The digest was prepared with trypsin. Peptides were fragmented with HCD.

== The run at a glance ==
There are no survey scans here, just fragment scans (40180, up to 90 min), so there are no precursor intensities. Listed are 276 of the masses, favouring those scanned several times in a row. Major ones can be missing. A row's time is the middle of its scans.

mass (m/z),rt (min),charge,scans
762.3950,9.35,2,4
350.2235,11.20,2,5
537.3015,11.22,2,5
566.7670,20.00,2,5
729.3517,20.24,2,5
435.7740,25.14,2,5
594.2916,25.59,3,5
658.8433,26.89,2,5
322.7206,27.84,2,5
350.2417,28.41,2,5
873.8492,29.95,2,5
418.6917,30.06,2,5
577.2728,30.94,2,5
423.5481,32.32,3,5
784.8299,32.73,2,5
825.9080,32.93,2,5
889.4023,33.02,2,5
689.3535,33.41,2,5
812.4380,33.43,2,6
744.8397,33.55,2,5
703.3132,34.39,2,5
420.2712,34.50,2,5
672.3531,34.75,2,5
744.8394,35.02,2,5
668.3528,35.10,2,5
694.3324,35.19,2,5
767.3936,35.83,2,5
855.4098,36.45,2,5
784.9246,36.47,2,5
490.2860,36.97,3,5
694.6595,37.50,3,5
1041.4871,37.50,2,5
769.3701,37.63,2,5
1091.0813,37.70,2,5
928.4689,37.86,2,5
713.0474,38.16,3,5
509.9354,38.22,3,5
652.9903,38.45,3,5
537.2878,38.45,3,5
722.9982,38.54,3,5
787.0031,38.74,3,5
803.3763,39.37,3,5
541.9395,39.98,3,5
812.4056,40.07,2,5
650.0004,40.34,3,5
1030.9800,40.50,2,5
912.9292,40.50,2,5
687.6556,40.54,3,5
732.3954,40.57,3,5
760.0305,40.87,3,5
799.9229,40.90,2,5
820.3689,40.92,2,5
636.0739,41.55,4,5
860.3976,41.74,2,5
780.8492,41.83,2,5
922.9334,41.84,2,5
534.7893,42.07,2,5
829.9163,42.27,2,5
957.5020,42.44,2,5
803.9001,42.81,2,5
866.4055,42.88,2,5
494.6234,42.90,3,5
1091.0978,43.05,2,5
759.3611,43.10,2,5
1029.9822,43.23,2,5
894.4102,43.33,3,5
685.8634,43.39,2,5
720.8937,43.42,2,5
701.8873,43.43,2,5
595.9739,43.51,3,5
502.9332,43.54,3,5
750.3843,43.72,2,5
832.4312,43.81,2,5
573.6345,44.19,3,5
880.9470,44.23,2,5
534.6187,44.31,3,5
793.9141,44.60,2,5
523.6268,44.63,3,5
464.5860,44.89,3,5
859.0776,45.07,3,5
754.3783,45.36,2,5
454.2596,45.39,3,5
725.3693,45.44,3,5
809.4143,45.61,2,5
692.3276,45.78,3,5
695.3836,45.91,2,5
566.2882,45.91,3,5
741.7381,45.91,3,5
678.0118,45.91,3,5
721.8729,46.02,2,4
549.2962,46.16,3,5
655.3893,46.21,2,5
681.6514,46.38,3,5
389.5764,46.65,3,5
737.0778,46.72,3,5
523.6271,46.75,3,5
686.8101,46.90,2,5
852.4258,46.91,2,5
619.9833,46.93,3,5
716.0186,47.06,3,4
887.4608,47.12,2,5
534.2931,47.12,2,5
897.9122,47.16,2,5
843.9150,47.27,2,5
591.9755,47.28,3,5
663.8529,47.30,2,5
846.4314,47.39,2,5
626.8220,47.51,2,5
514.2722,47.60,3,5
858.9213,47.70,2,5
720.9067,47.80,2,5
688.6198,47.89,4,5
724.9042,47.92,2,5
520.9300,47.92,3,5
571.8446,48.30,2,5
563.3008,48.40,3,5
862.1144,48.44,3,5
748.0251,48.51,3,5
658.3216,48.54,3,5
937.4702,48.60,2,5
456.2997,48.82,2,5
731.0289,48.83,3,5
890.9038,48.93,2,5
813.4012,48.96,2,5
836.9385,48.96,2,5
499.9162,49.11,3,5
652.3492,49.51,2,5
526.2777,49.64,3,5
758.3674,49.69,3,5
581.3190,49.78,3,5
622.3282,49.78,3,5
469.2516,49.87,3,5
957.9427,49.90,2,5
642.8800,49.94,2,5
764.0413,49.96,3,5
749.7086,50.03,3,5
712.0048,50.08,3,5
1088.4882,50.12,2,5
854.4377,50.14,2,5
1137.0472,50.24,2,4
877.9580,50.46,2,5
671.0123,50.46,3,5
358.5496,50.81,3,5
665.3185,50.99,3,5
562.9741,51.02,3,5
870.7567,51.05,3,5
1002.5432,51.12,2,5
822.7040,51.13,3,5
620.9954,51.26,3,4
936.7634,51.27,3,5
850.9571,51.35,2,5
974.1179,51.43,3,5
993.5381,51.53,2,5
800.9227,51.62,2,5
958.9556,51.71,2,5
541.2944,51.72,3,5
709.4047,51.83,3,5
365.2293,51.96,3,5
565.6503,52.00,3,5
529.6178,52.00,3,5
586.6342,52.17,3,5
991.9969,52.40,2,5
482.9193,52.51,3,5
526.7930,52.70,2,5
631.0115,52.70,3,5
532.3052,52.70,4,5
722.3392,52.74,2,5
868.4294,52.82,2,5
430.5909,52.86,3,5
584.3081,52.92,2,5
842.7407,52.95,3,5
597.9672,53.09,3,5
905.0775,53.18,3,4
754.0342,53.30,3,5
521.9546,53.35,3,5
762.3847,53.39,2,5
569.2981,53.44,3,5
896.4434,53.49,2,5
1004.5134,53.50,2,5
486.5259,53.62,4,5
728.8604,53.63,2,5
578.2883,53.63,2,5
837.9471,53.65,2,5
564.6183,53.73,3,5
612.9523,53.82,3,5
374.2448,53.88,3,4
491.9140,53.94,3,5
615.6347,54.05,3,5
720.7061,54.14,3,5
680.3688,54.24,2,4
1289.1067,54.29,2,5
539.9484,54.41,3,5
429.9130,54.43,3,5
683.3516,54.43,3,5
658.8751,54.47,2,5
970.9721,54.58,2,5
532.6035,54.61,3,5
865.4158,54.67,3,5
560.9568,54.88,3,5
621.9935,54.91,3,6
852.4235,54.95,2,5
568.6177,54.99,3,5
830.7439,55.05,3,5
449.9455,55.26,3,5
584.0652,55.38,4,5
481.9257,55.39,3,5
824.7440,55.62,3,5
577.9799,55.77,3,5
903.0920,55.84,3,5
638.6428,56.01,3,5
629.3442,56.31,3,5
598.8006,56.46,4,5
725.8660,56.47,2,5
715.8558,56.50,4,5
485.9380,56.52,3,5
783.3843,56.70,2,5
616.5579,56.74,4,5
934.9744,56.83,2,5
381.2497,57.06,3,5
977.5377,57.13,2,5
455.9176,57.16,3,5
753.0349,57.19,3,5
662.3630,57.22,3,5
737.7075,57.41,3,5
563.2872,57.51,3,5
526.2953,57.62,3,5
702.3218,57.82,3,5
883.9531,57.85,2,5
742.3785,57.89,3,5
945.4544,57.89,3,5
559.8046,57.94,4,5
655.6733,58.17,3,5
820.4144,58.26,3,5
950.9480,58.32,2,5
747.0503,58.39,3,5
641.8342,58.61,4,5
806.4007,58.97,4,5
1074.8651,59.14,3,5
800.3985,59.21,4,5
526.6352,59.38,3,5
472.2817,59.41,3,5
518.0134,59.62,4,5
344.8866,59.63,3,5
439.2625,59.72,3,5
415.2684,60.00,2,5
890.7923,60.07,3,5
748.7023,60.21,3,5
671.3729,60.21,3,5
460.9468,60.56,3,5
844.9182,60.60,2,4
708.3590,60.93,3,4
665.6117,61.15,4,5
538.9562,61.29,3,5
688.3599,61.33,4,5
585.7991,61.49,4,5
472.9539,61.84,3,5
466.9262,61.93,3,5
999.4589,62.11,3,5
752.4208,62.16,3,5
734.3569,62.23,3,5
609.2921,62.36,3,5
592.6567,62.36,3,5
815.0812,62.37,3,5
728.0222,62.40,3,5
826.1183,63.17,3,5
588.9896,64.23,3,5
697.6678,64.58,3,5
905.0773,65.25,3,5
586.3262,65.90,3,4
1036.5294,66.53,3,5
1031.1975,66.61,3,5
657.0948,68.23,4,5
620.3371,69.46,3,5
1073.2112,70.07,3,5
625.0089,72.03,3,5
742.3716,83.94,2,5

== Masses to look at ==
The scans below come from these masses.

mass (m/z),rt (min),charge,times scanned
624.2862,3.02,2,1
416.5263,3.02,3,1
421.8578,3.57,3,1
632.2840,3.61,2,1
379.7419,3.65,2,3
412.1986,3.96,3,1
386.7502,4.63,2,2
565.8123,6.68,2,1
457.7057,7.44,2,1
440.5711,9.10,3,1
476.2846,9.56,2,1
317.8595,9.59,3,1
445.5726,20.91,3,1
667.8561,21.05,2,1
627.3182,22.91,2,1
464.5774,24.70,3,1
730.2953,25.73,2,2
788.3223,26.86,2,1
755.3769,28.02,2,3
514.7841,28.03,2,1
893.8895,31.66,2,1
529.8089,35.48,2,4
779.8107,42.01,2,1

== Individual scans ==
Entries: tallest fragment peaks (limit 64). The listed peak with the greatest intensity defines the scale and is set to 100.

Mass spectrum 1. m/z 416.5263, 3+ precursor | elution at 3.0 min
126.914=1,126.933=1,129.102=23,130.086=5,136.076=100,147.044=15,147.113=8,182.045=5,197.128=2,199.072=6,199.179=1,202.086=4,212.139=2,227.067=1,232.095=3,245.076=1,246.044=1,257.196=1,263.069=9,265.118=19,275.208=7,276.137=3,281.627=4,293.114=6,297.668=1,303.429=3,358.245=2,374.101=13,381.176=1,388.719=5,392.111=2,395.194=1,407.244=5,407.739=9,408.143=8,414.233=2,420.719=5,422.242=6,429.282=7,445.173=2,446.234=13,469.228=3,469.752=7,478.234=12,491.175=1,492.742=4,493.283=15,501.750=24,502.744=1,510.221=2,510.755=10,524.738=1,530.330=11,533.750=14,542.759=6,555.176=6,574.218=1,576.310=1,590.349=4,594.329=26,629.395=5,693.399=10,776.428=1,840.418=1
Peptide call: YEDM[+15.9949]VTAM[+15.9949]KK, probability 0.99
Assignments:
- 129.102: y_1-18
- 130.086: y_1-17
- 136.076: imm Y
- 147.113: y_1
- 227.067: int(ED-18)
- 245.076: int(ED)
- 257.196: y_2-18
- 263.069: int(DM[+15.9949])
- 265.118: a_2
- 275.208: y_2
- 276.137: int(M[+15.9949]K)
- 293.114: b_2
- 297.668: y_5^2+
- 358.245: y_3-64
- 374.101: int(EDM[+15.9949]-18)
- 388.719: y_7-64^2+
- 392.111: int(EDM[+15.9949])
- 395.194: parent-64^3+
- 408.143: b_3
- 420.719: y_7^2+
- 422.242: y_3
- 429.282: y_4-64
- 446.234: y_8-64^2+
- 469.228: y_8-18^2+
- 478.234: y_8^2+
- 491.175: b_4-64
- 493.283: y_4
- 510.755: y_9-64^2+
- 530.330: y_5-64
- 533.750: y_9-18^2+
- 542.759: y_9^2+
- 555.176: b_4
- 576.310: y_5-18
- 594.329: y_5
- 629.395: y_6-64
- 693.399: y_6

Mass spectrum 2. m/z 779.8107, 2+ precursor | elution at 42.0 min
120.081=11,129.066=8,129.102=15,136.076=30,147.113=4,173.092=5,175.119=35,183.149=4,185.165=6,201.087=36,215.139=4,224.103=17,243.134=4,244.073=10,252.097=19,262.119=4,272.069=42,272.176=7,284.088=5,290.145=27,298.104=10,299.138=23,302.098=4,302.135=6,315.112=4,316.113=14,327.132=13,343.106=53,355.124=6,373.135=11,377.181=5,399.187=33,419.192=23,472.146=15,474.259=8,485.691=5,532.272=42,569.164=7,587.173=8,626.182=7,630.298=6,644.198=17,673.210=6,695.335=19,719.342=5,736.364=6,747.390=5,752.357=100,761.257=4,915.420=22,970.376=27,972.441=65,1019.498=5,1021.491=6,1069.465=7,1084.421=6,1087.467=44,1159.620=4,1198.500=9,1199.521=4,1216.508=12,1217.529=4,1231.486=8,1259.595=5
Peptide call: [-17.0265]-QC[+57.0215]AEDGYGYLEDR, probability 0.99
Assignments:
- 136.076: imm Y
- 173.092: int(AE-28)
- 175.119: y_1
- 201.087: int(AE)
- 215.139: int(LE-28)
- 243.134: int(LE)
- 244.073: a_2
- 272.069: b_2
- 284.088: int(EDG-18)
- 290.145: y_2
- 298.104: int(AED-18)
- 302.098: int(EDG)
- 315.112: a_3
- 316.113: int(AED)
- 343.106: b_3
- 373.135: int(AEDG)
- 419.192: y_3
- 472.146: b_4
- 532.272: y_4
- 569.164: b_5-18
- 587.173: b_5
- 626.182: b_6-18
- 644.198: b_6
- 695.335: y_5
- 752.357: y_6
- 915.420: y_7
- 972.441: y_8
- 1069.465: y_9-18
- 1087.467: y_9
- 1198.500: y_10-18
- 1216.508: y_10

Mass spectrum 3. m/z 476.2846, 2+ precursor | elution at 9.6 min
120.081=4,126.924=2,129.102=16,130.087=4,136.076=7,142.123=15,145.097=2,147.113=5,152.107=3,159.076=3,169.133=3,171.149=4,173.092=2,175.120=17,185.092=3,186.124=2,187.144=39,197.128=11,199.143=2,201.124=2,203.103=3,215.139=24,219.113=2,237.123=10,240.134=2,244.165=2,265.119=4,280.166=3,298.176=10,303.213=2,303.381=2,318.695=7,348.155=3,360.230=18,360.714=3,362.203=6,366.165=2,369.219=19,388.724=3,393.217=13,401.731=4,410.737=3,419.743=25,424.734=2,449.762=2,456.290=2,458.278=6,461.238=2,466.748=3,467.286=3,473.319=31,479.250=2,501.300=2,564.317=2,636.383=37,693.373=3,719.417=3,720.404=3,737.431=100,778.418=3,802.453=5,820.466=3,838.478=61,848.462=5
Peptide call: ITTYLGKR, probability 0.99
Assignments:
- 136.076: imm Y
- 175.120: y_1
- 185.092: int(TT-18)
- 186.124: int(GK)
- 187.144: a_2
- 197.128: b_2-18
- 203.103: int(TT)
- 215.139: b_2
- 237.123: int(TY-28)
- 265.119: int(TY)
- 298.176: b_3-18
- 303.213: y_2
- 318.695: y_5^2+
- 348.155: int(TTY-18)
- 366.165: int(TTY)
- 369.219: y_6^2+
- 410.737: y_7-18^2+
- 419.743: y_7^2+
- 456.290: y_4-17
- 461.238: b_4-18
- 473.319: y_4
- 479.250: b_4
- 636.383: y_5
- 719.417: y_6-18
- 720.404: y_6-17
- 737.431: y_6
- 820.466: y_7-18
- 838.478: y_7

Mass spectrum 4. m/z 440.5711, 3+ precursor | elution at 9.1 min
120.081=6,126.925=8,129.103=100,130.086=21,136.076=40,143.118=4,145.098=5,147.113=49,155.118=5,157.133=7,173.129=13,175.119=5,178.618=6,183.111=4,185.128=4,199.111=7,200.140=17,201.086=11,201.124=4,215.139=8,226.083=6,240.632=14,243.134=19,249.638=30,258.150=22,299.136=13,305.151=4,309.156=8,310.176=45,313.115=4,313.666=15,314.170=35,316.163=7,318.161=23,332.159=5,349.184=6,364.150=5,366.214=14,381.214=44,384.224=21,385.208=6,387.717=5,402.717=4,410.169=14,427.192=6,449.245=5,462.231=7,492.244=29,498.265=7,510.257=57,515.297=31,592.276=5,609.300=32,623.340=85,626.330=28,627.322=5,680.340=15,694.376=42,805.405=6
Peptide call: KAPSNQALEAYK, probability 0.99
Assignments:
- 129.103: y_1-18
- 130.086: y_1-17
- 136.076: imm Y
- 147.113: y_1
- 157.133: int(AL-28)
- 183.111: b_2-17
- 185.128: int(AL)
- 200.140: b_2
- 201.086: int(EA)
- 215.139: int(LE-28)
- 240.632: b_5-18^2+
- 243.134: int(LE)
- 249.638: b_5^2+
- 299.136: int(PSN)
- 305.151: b_6-17^2+
- 310.176: y_2
- 313.666: b_6^2+
- 314.170: int(ALE)
- 349.184: b_7^2+
- 364.150: int(EAY)
- 366.214: b_4-18
- 381.214: y_3
- 384.224: b_4
- 385.208: int(ALEA)
- 402.717: y_7-18^2+
- 427.192: int(PSNQ)
- 492.244: y_4-18
- 498.265: b_5
- 510.257: y_4
- 609.300: b_6-17
- 623.340: y_5
- 626.330: b_6
- 680.340: b_7-17
- 694.376: y_6
- 805.405: y_7-17

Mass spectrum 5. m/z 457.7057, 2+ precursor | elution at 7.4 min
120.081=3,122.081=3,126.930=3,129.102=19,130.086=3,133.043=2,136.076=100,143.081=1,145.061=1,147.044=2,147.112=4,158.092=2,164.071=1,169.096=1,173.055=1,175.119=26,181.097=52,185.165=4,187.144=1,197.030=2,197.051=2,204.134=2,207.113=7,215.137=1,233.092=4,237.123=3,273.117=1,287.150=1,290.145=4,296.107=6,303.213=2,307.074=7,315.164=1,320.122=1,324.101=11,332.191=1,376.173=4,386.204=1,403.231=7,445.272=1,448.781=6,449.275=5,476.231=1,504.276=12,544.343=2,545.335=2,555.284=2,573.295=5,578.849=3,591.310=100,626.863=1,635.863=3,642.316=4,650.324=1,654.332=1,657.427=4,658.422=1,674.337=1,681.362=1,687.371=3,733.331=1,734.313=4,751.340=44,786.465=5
Peptide call: YC[+57.0215]STLDR, probability 0.99
Assignments:
- 133.043: imm C(cam)
- 136.076: imm Y
- 158.092: y_1-17
- 175.119: y_1
- 187.144: int(TL-28)
- 215.137: int(TL)
- 273.117: y_2-17
- 287.150: y_5-18^2+
- 290.145: y_2
- 296.107: a_2
- 324.101: b_2
- 376.173: y_6^2+
- 386.204: y_3-17
- 403.231: y_3
- 504.276: y_4
- 573.295: y_5-18
- 591.310: y_5
- 733.331: y_6-18
- 734.313: y_6-17
- 751.340: y_6

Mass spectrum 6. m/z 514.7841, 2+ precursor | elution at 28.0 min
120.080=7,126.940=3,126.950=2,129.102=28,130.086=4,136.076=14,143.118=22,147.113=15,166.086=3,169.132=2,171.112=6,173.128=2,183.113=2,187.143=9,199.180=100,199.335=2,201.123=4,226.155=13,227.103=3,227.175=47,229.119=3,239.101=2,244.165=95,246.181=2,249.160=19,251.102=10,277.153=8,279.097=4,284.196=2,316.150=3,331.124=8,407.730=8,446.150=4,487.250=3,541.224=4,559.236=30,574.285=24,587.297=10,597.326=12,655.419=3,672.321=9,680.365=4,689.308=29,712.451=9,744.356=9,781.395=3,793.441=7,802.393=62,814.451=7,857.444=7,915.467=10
Peptide call: LLLDSGADPK, probability 0.99
Assignments:
- 129.102: y_1-18
- 130.086: y_1-17
- 147.113: y_1
- 199.180: a_2
- 201.123: int(LD-28)
- 226.155: y_2-18
- 227.175: b_2
- 229.119: int(LD)
- 244.165: y_2
- 316.150: int(LDS)
- 331.124: int(DSGA)
- 487.250: y_5
- 574.285: y_6
- 689.308: y_7
- 802.393: y_8

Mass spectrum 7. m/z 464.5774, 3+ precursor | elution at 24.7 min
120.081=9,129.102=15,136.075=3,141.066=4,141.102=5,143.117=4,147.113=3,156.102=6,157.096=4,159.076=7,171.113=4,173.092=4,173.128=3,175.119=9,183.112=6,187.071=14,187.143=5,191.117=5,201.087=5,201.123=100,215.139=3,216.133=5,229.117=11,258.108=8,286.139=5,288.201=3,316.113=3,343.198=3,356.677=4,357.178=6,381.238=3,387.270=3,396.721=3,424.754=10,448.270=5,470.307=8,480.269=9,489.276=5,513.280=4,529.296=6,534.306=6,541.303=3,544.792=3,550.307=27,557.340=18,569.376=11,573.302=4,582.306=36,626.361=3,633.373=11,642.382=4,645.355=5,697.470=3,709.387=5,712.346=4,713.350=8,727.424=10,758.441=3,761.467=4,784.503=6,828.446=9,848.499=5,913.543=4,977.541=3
Peptide call: DIGEESKVM[+15.9949]VLR, probability 0.99
Assignments:
- 143.117: int(IG-28)
- 159.076: int(GE-28)
- 171.113: int(IG)
- 175.119: y_1
- 187.071: int(GE)
- 201.123: a_2
- 216.133: int(SK)
- 229.117: b_2
- 286.139: b_3
- 288.201: y_2
- 316.113: int(GEE)
- 381.238: y_6^2+
- 387.270: y_3
- 424.754: y_7^2+
- 470.307: y_4-64
- 480.269: y_8-18^2+
- 489.276: y_8^2+
- 534.306: y_4
- 544.792: y_9-18^2+
- 550.307: y_10-64^2+
- 569.376: y_5-64
- 573.302: y_10-18^2+
- 582.306: y_10^2+
- 633.373: y_5
- 697.470: y_6-64
- 761.467: y_6
- 784.503: y_7-64
- 848.499: y_7
- 913.543: y_8-64
- 977.541: y_8

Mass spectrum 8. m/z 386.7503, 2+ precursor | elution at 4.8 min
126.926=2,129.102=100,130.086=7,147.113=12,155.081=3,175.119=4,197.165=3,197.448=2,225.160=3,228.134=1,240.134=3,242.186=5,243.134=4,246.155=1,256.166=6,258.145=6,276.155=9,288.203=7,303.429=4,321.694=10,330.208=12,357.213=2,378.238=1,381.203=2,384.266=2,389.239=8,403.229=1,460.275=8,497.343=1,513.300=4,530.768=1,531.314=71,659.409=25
Peptide call: LKAALEK, probability 0.90
Assignments:
- 129.102: y_1-18
- 130.086: y_1-17
- 147.113: y_1
- 225.160: b_2-17
- 242.186: b_2
- 243.134: int(LE)
- 256.166: int(AAL)
- 258.145: y_2-18
- 276.155: y_2
- 321.694: y_6-17^2+
- 330.208: y_6^2+
- 378.238: parent-17^2+
- 389.239: y_3
- 460.275: y_4
- 497.343: b_5
- 513.300: y_5-18
- 531.314: y_5
- 659.409: y_6

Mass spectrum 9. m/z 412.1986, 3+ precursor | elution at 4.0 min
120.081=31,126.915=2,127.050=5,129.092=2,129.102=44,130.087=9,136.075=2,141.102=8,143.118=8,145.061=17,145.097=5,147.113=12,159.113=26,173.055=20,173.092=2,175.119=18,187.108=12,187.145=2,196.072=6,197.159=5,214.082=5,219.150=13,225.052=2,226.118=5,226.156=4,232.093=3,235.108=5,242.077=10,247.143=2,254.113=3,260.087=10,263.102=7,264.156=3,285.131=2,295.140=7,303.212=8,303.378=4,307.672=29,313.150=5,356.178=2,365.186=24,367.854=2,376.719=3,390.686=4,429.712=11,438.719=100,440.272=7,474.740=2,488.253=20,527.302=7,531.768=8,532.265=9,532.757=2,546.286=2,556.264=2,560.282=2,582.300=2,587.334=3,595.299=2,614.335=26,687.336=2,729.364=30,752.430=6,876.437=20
Peptide call: DGSVFDSSHKR, probability 0.99
Assignments:
- 120.081: imm F
- 145.061: a_2
- 159.113: int(SV-28)
- 173.055: b_2
- 175.119: y_1
- 187.108: int(SV)
- 219.150: int(VF-28)
- 232.093: a_3
- 235.108: int(FD-28)
- 242.077: b_3-18
- 247.143: int(VF)
- 260.087: b_3
- 263.102: int(FD)
- 264.156: y_4^2+
- 303.212: y_2
- 307.672: y_5^2+
- 356.178: y_6-18^2+
- 365.186: y_6^2+
- 429.712: y_7-18^2+
- 438.719: y_7^2+
- 440.272: y_3
- 488.253: y_8^2+
- 527.302: y_4
- 531.768: y_9^2+
- 532.265: y_9^2+ isotope
- 560.282: y_10^2+
- 614.335: y_5
- 729.364: y_6
- 876.437: y_7

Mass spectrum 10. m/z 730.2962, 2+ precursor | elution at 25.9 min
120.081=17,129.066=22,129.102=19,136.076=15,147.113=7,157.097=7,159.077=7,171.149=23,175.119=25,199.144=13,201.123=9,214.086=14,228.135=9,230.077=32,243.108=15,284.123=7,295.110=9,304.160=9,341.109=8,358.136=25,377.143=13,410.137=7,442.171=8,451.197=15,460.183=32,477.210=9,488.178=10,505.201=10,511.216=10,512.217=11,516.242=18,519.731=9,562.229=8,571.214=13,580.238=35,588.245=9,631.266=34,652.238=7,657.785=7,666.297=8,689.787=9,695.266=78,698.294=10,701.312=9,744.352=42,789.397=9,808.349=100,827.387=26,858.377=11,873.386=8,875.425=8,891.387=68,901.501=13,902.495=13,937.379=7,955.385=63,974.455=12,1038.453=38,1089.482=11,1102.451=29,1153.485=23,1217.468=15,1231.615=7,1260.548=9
Peptide call: GANDFM[+15.9949]LDEM[+15.9949]ER, probability 0.99
Assignments:
- 120.081: imm F
- 129.066: b_2
- 175.119: y_1
- 230.077: int(ND)
- 243.108: b_3
- 295.110: int(FM[+15.9949])
- 304.160: y_2
- 341.109: b_4-17
- 358.136: b_4
- 377.143: int(NDF)
- 410.137: int(DFM[+15.9949])
- 451.197: y_3
- 477.210: a_5
- 488.178: b_5-17
- 505.201: b_5
- 516.242: y_4-64
- 562.229: y_4-18
- 580.238: y_4
- 631.266: y_5-64
- 652.238: b_6
- 695.266: y_5
- 698.294: parent-64^2+
- 744.352: y_6-64
- 808.349: y_6
- 891.387: y_7-64
- 937.379: y_7-18
- 955.385: y_7
- 1038.453: y_8-64
- 1102.451: y_8
- 1153.485: y_9-64
- 1217.468: y_9

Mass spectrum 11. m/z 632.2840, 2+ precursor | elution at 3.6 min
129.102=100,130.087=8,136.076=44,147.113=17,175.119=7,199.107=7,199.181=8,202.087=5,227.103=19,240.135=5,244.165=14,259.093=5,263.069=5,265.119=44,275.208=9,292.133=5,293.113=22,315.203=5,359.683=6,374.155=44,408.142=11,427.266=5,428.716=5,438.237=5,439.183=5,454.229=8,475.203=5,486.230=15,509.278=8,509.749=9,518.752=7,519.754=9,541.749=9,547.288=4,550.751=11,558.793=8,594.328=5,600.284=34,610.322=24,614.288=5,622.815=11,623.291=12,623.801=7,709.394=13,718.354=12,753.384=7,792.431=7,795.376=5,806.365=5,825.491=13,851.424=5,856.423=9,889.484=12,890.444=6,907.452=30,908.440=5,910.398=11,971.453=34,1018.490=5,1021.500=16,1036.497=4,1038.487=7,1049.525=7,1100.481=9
Relative to scan 1, the neutral mass is about 16.00 Da heavier. Recurring here: scan 1's b_2, b_3, y_1 and y_2. Shifted by that mass, divided by the ion's charge: that scan's y_3 to 438.237, y_4 to 509.278, y_5 to 610.322, y_6 to 709.394, y_7^2+ to 428.716.
Peptide call: YEDM[+15.9949]VTAM[+31.9898]KK, probability 0.90
Assignments:
- 129.102: y_1-18
- 130.087: y_1-17
- 136.076: imm Y
- 147.113: y_1
- 265.119: a_2
- 275.208: y_2
- 293.113: b_2
- 408.142: b_3
- 428.716: y_7^2+
- 438.237: y_3
- 454.229: y_8-64^2+
- 486.230: y_8^2+
- 509.278: y_4
- 518.752: y_9-64^2+
- 541.749: y_9-18^2+
- 550.751: y_9^2+
- 600.284: parent-64^2+
- 610.322: y_5
- 709.394: y_6
- 792.431: y_7-64
- 856.423: y_7
- 907.452: y_8-64
- 971.453: y_8
- 1036.497: y_9-64

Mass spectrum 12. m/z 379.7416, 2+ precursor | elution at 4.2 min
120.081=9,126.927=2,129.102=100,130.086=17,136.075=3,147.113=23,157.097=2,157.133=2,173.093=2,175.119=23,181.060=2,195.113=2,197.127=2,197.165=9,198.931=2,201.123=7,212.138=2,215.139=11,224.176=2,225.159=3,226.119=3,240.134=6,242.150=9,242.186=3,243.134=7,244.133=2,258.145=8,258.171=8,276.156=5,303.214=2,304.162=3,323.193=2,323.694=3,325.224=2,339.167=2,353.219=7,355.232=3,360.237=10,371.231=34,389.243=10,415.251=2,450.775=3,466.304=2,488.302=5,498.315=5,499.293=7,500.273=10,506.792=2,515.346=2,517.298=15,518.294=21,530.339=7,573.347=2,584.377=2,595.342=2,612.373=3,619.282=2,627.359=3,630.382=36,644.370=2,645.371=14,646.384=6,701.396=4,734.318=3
Peptide call: unidentified

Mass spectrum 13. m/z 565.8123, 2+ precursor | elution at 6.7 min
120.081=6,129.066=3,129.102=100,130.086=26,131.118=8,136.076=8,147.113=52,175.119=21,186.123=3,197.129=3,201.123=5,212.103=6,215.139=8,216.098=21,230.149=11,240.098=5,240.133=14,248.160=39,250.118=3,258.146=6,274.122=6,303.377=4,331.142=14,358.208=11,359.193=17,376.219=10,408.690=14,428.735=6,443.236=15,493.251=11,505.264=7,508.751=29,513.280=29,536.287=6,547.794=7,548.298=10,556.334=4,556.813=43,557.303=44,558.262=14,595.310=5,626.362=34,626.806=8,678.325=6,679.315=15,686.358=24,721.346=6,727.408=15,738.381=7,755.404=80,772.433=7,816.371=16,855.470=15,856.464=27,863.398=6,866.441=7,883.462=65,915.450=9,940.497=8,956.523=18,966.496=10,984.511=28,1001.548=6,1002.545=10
Peptide call: RLNELEQTK, probability 0.99
Assignments:
- 129.102: y_1-18
- 130.086: y_1-17
- 147.113: y_1
- 230.149: y_2-18
- 248.160: y_2
- 358.208: y_3-18
- 359.193: y_3-17
- 376.219: y_3
- 505.264: y_4
- 513.280: b_4
- 557.303: parent-17^2+
- 626.362: b_5
- 727.408: a_6
- 738.381: b_6-17
- 755.404: b_6
- 855.470: a_7
- 866.441: b_7-17
- 883.462: b_7
- 966.496: b_8-18
- 984.511: b_8
Looks chimeric with: LC[+57.0215]GIKDGNPR, charge 2, m/z 565.29; its peaks: y_1 175.119, b_2 274.122, b_3 331.142, y_4 443.236, y_5 558.262, y_6 686.358, y_8 856.464

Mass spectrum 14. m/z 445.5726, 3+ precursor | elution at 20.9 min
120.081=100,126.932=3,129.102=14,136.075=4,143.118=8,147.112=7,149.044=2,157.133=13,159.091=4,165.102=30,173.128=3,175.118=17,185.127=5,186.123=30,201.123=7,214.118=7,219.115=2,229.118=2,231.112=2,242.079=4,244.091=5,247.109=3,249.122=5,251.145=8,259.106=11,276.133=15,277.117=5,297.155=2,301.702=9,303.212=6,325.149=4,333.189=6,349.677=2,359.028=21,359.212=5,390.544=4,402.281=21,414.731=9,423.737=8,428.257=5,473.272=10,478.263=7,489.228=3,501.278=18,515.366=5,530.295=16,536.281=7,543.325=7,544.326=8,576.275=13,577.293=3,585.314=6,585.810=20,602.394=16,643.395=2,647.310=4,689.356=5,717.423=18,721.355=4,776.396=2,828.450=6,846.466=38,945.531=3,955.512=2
Peptide call: FQNVEDSIVKR, probability 0.99
Assignments:
- 120.081: imm F
- 173.128: int(SI-28)
- 175.118: y_1
- 186.123: int(NV-28)
- 201.123: int(SI)
- 214.118: int(NV)
- 229.118: int(VE)
- 259.106: b_2-17
- 276.133: b_2
- 301.702: y_5^2+
- 303.212: y_2
- 359.212: y_6^2+
- 402.281: y_3
- 414.731: y_7-18^2+
- 423.737: y_7^2+
- 473.272: y_8^2+
- 515.366: y_4
- 530.295: y_9^2+
- 585.314: y_10-18^2+
- 585.810: y_10-17^2+
- 602.394: y_5
- 717.423: y_6
- 828.450: y_7-18
- 846.466: y_7
- 945.531: y_8

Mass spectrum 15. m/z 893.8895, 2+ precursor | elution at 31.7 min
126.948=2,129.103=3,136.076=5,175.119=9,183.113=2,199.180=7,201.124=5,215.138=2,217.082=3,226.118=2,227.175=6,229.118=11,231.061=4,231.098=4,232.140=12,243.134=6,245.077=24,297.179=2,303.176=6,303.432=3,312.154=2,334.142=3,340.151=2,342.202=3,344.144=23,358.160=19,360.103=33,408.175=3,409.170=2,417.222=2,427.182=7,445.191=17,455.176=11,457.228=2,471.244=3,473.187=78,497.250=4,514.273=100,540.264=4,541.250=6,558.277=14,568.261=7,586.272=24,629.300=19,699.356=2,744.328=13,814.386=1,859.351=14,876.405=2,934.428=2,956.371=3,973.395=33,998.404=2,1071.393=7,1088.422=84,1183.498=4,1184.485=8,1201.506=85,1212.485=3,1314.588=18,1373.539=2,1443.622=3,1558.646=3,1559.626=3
Peptide call: IDDEIIDNDDDPNAGR, probability 0.99
Assignments:
- 175.119: y_1
- 199.180: int(II-28)
- 201.124: a_2
- 215.138: int(EI-28)
- 217.082: int(DE-28)
- 227.175: int(II)
- 229.118: b_2
- 231.061: int(DD)
- 232.140: y_2
- 243.134: int(EI)
- 245.077: int(DE)
- 303.176: y_3
- 340.151: int(DEI-18)
- 342.202: int(IID)
- 344.144: b_3
- 358.160: int(DEI)
- 360.103: int(DDE)
- 417.222: y_4
- 445.191: a_4
- 455.176: b_4-18
- 471.244: int(DEII)
- 473.187: b_4
- 497.250: y_5-17
- 514.273: y_5
- 558.277: a_5
- 568.261: b_5-18
- 586.272: b_5
- 629.300: y_6
- 699.356: b_6
- 744.328: y_7
- 814.386: b_7
- 859.351: y_8
- 956.371: y_9-17
- 973.395: y_9
- 1071.393: y_10-17
- 1088.422: y_10
- 1183.498: y_11-18
- 1184.485: y_11-17
- 1201.506: y_11
- 1314.588: y_12
- 1443.622: y_13
- 1558.646: y_14

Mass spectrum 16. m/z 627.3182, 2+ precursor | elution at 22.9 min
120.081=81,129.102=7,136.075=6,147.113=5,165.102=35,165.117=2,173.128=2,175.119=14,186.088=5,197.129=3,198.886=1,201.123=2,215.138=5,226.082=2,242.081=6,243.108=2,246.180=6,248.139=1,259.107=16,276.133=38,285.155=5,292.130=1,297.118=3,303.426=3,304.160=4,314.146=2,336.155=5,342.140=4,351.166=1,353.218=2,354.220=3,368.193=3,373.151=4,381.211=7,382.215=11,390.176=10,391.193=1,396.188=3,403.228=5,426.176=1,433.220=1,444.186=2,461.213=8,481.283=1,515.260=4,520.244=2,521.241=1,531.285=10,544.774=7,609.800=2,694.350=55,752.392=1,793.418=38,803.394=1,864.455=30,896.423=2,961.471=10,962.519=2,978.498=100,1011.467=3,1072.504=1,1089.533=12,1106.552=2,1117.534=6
Peptide call: FQNAVYQVER, probability 0.99
Assignments:
- 120.081: imm F
- 136.075: imm Y
- 175.119: y_1
- 186.088: int(NA)
- 243.108: int(QN)
- 248.139: a_2
- 259.107: b_2-17
- 276.133: b_2
- 285.155: int(NAV)
- 292.130: int(YQ)
- 304.160: y_2
- 314.146: int(QNA)
- 373.151: b_3-17
- 390.176: b_3
- 403.228: y_3
- 433.220: a_4
- 444.186: b_4-17
- 461.213: b_4
- 531.285: y_4
- 544.774: y_9-18^2+
- 694.350: y_5
- 793.418: y_6
- 864.455: y_7
- 961.471: y_8-17
- 978.498: y_8
- 1089.533: y_9-17
- 1106.552: y_9

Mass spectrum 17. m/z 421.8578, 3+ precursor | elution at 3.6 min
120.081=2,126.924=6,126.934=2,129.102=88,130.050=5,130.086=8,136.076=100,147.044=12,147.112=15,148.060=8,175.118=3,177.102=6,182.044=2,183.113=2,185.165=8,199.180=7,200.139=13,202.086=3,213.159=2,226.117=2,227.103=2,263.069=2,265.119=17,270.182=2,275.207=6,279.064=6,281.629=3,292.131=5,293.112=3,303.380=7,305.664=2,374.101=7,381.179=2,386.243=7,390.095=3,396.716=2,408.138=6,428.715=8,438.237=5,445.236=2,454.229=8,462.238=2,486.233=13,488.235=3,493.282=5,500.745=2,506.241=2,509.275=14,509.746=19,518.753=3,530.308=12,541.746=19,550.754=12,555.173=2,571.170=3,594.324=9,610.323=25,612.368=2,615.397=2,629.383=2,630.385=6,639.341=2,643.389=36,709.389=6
The same neutral mass as scan 11, in a different charge state and at about the same time. Shared peaks include scan 11's y_2, y_3, y_4, y_5, y_6, y_7^2+, y_8^2+ and y_9^2+.
Peptide call: YEDM[+15.9949]VTAM[+31.9898]KK, probability 0.90
Assignments:
- 129.102: y_1-18
- 130.086: y_1-17
- 136.076: imm Y
- 147.112: y_1
- 263.069: int(DM[+15.9949])
- 265.119: a_2
- 275.207: y_2
- 292.131: int(M[+31.9898]K)
- 293.112: b_2
- 305.664: y_5^2+
- 396.716: y_7-64^2+
- 408.138: b_3
- 428.715: y_7^2+
- 438.237: y_3
- 454.229: y_8-64^2+
- 486.233: y_8^2+
- 509.275: y_4
- 518.753: y_9-64^2+
- 541.746: y_9-18^2+
- 550.754: y_9^2+
- 555.173: b_4
- 610.323: y_5
- 709.389: y_6

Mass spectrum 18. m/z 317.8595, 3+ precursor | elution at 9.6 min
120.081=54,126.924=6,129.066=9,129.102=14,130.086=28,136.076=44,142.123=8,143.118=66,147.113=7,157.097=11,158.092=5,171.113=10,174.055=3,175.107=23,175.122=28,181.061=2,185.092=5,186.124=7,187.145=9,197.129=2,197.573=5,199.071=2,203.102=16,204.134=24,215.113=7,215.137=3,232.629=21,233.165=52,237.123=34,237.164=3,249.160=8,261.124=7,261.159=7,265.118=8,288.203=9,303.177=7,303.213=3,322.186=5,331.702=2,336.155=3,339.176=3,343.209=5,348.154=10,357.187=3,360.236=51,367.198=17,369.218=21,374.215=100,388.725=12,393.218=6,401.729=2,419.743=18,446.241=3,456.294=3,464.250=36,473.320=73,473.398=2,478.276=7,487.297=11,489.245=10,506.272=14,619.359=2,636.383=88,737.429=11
Same neutral mass as scan 3, in a different charge state and at about the same time. Shared peaks include scan 3's b_2, y_2, y_4, y_5, y_6, y_6^2+ and y_7^2+.
Peptide call: ITTYLGKR, probability 0.99
Assignments:
- 136.076: imm Y
- 158.092: y_1-17
- 187.145: a_2
- 197.129: b_2-18
- 215.137: b_2
- 237.164: y_4^2+
- 303.213: y_2
- 343.209: y_3-17
- 360.236: y_3
- 369.218: y_6^2+
- 419.743: y_7^2+
- 456.294: y_4-17
- 473.320: y_4
- 619.359: y_5-17
- 636.383: y_5
- 737.429: y_6

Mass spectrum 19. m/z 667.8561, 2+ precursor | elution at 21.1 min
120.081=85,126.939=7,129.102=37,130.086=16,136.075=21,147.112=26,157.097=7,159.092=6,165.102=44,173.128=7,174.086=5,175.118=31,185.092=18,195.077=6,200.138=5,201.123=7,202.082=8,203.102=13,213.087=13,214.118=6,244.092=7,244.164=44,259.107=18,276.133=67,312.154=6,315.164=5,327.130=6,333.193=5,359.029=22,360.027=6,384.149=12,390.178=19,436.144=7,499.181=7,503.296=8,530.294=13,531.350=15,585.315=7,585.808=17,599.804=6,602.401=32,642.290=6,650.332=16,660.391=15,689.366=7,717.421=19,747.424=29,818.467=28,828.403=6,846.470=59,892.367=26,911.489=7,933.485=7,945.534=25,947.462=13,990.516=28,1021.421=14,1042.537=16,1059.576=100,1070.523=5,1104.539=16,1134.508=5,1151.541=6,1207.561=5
The same neutral mass as scan 14, in a different charge state and at about the same time. Recurring here: that scan's b_2, y_1, y_5, y_6, y_7, y_8 and y_9^2+.
Peptide call: FQNVEDSIVKR, probability 0.99
Assignments:
- 120.081: imm F
- 173.128: int(SI-28)
- 175.118: y_1
- 201.123: int(SI)
- 214.118: int(NV)
- 259.107: b_2-17
- 276.133: b_2
- 390.178: b_3
- 530.294: y_9^2+
- 585.315: y_10-18^2+
- 585.808: y_10-17^2+
- 602.401: y_5
- 717.421: y_6
- 846.470: y_7
- 945.534: y_8
- 1042.537: y_9-17
- 1059.576: y_9
Looks chimeric with: NSLESYAYNM[+15.9949]K, charge 2, m/z 668.30; its peaks: y_1 147.112, b_2 202.082, b_3 315.164, y_5 642.290, y_8 1021.421, y_9 1134.508

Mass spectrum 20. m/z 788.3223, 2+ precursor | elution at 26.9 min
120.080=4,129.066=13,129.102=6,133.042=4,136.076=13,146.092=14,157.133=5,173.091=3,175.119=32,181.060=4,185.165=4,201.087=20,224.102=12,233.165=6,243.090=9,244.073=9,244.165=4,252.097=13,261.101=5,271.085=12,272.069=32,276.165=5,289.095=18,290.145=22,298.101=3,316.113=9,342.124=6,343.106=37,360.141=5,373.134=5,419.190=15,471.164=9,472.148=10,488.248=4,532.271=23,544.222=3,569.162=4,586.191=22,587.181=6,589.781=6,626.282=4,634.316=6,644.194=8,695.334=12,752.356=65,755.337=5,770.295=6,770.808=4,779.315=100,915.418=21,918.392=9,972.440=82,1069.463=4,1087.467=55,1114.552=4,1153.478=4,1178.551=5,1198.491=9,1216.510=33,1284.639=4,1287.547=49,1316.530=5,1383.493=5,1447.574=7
Relative to scan 2, the neutral mass is about 17.02 Da heavier. The peaks in common include scan 2's y_3, y_4, y_5, y_6, y_7, y_8, y_9 and y_10. Moved by the same mass: scan 2's b_2 to 289.095.
Peptide call: QC[+57.0215]AEDGYGYLEDR, probability 0.99
Assignments:
- 133.042: imm C(cam)
- 136.076: imm Y
- 173.091: int(AE-28)
- 175.119: y_1
- 201.087: int(AE)
- 261.101: a_2
- 271.085: b_2-18
- 272.069: b_2-17
- 289.095: b_2
- 290.145: y_2
- 298.101: int(AED-18)
- 316.113: int(AED)
- 342.124: b_3-18
- 343.106: b_3-17
- 373.134: int(AEDG)
- 419.190: y_3
- 471.164: b_4-18
- 472.148: b_4-17
- 532.271: y_4
- 586.191: b_5-18
- 587.181: b_5-17
- 644.194: b_6-17
- 695.334: y_5
- 752.356: y_6
- 779.315: parent-18^2+
- 915.418: y_7
- 972.440: y_8
- 1069.463: y_9-18
- 1087.467: y_9
- 1198.491: y_10-18
- 1216.510: y_10
- 1287.547: y_11
- 1447.574: y_12

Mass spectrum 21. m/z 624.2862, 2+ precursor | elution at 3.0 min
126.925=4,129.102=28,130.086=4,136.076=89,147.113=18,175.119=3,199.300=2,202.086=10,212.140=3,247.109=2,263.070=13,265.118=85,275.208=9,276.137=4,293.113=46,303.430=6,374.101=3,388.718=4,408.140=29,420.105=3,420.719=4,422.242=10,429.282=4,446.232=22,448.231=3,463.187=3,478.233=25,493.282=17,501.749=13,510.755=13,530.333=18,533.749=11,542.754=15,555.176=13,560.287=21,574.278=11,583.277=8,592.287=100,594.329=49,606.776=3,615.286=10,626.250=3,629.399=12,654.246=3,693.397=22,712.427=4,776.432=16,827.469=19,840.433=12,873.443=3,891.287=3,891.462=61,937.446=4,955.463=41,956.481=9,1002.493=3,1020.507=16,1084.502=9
Same neutral mass as scan 1, at another charge and at about the same time. Shared peaks include scan 1's y_2, y_3, y_4, y_5, y_6, y_7^2+, y_8^2+ and y_9^2+.
Peptide call: YEDM[+15.9949]VTAM[+15.9949]KK, probability 0.99
Assignments:
- 129.102: y_1-18
- 130.086: y_1-17
- 136.076: imm Y
- 147.113: y_1
- 247.109: int(M[+15.9949]V)
- 263.070: int(DM[+15.9949])
- 265.118: a_2
- 275.208: y_2
- 276.137: int(M[+15.9949]K)
- 293.113: b_2
- 388.718: y_7-64^2+
- 408.140: b_3
- 420.719: y_7^2+
- 422.242: y_3
- 429.282: y_4-64
- 446.232: y_8-64^2+
- 463.187: int(DM[+15.9949]VT)
- 478.233: y_8^2+
- 493.282: y_4
- 510.755: y_9-64^2+
- 530.333: y_5-64
- 533.749: y_9-18^2+
- 542.754: y_9^2+
- 555.176: b_4
- 592.287: parent-64^2+
- 594.329: y_5
- 615.286: parent-18^2+
- 626.250: a_5
- 629.399: y_6-64
- 654.246: b_5
- 693.397: y_6
- 776.432: y_7-64
- 840.433: y_7
- 891.462: y_8-64
- 937.446: y_8-18
- 955.463: y_8
- 1020.507: y_9-64
- 1084.502: y_9

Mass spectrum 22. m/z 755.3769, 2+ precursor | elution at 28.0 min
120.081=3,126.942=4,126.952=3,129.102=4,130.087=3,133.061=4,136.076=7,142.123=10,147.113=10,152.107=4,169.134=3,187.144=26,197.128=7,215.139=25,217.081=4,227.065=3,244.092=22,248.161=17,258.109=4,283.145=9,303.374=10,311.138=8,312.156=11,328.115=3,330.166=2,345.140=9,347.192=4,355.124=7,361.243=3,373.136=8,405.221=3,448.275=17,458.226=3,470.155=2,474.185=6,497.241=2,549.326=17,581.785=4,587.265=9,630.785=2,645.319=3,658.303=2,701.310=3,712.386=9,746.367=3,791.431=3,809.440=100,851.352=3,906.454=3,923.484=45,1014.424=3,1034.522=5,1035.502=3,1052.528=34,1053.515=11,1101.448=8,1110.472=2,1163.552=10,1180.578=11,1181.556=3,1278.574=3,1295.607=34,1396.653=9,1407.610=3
Peptide call: LTDQENPYTSLTK, probability 0.99
Assignments:
- 129.102: y_1-18
- 130.087: y_1-17
- 136.076: imm Y
- 147.113: y_1
- 187.144: a_2
- 197.128: b_2-18
- 215.139: b_2
- 217.081: int(TD)
- 244.092: int(DQ)
- 248.161: y_2
- 258.109: int(QE)
- 312.156: b_3-18
- 330.166: b_3
- 345.140: int(TDQ)
- 355.124: int(DQE-18)
- 361.243: y_3
- 373.136: int(DQE)
- 405.221: y_7^2+
- 448.275: y_4
- 458.226: b_4
- 474.185: int(TDQE)
- 549.326: y_5
- 581.785: y_10-18^2+
- 587.265: b_5
- 701.310: b_6
- 712.386: y_6
- 746.367: parent-18^2+
- 791.431: y_7-18
- 809.440: y_7
- 906.454: y_8-17
- 923.484: y_8
- 1034.522: y_9-18
- 1035.502: y_9-17
- 1052.528: y_9
- 1163.552: y_10-17
- 1180.578: y_10
- 1278.574: y_11-17
- 1295.607: y_11
- 1396.653: y_12

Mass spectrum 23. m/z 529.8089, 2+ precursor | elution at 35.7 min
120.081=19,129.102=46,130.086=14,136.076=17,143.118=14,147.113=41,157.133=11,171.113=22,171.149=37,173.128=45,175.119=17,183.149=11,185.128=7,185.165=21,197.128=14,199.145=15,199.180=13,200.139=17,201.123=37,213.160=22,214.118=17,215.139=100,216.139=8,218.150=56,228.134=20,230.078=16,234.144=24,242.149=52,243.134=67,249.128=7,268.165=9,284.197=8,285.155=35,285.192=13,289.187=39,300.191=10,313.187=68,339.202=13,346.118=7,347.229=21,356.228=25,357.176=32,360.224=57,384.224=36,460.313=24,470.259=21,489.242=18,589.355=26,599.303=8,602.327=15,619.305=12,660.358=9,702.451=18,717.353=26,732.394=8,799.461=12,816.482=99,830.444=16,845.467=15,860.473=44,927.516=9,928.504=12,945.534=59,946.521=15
Peptide call: IENLELLSK, probability 0.99
Assignments:
- 129.102: y_1-18
- 130.086: y_1-17
- 147.113: y_1
- 215.139: a_2
- 234.144: y_2
- 243.134: b_2
- 347.229: y_3
- 357.176: b_3
- 460.313: y_4
- 470.259: b_4
- 589.355: y_5
- 599.303: b_5
- 799.461: y_7-17
- 816.482: y_7
- 927.516: y_8-18
- 928.504: y_8-17

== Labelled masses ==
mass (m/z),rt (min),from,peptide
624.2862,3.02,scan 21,YEDM[+15.9949]VTAM[+15.9949]KK
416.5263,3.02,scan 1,YEDM[+15.9949]VTAM[+15.9949]KK
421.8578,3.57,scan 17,YEDM[+15.9949]VTAM[+31.9898]KK
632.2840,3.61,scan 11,YEDM[+15.9949]VTAM[+31.9898]KK
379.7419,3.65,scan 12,unknown
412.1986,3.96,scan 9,DGSVFDSSHKR
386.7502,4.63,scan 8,LKAALEK
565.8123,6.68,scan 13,RLNELEQTK
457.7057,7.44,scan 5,YC[+57.0215]STLDR
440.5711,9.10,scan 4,KAPSNQALEAYK
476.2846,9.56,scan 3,ITTYLGKR
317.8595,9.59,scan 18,ITTYLGKR
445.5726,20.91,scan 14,FQNVEDSIVKR
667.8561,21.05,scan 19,FQNVEDSIVKR
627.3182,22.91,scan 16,FQNAVYQVER
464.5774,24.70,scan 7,DIGEESKVM[+15.9949]VLR
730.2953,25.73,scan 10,GANDFM[+15.9949]LDEM[+15.9949]ER
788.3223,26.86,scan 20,QC[+57.0215]AEDGYGYLEDR
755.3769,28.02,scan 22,LTDQENPYTSLTK
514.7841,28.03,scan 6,LLLDSGADPK
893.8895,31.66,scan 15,IDDEIIDNDDDPNAGR
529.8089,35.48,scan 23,IENLELLSK
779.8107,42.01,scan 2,[-17.0265]-QC[+57.0215]AEDGYGYLEDR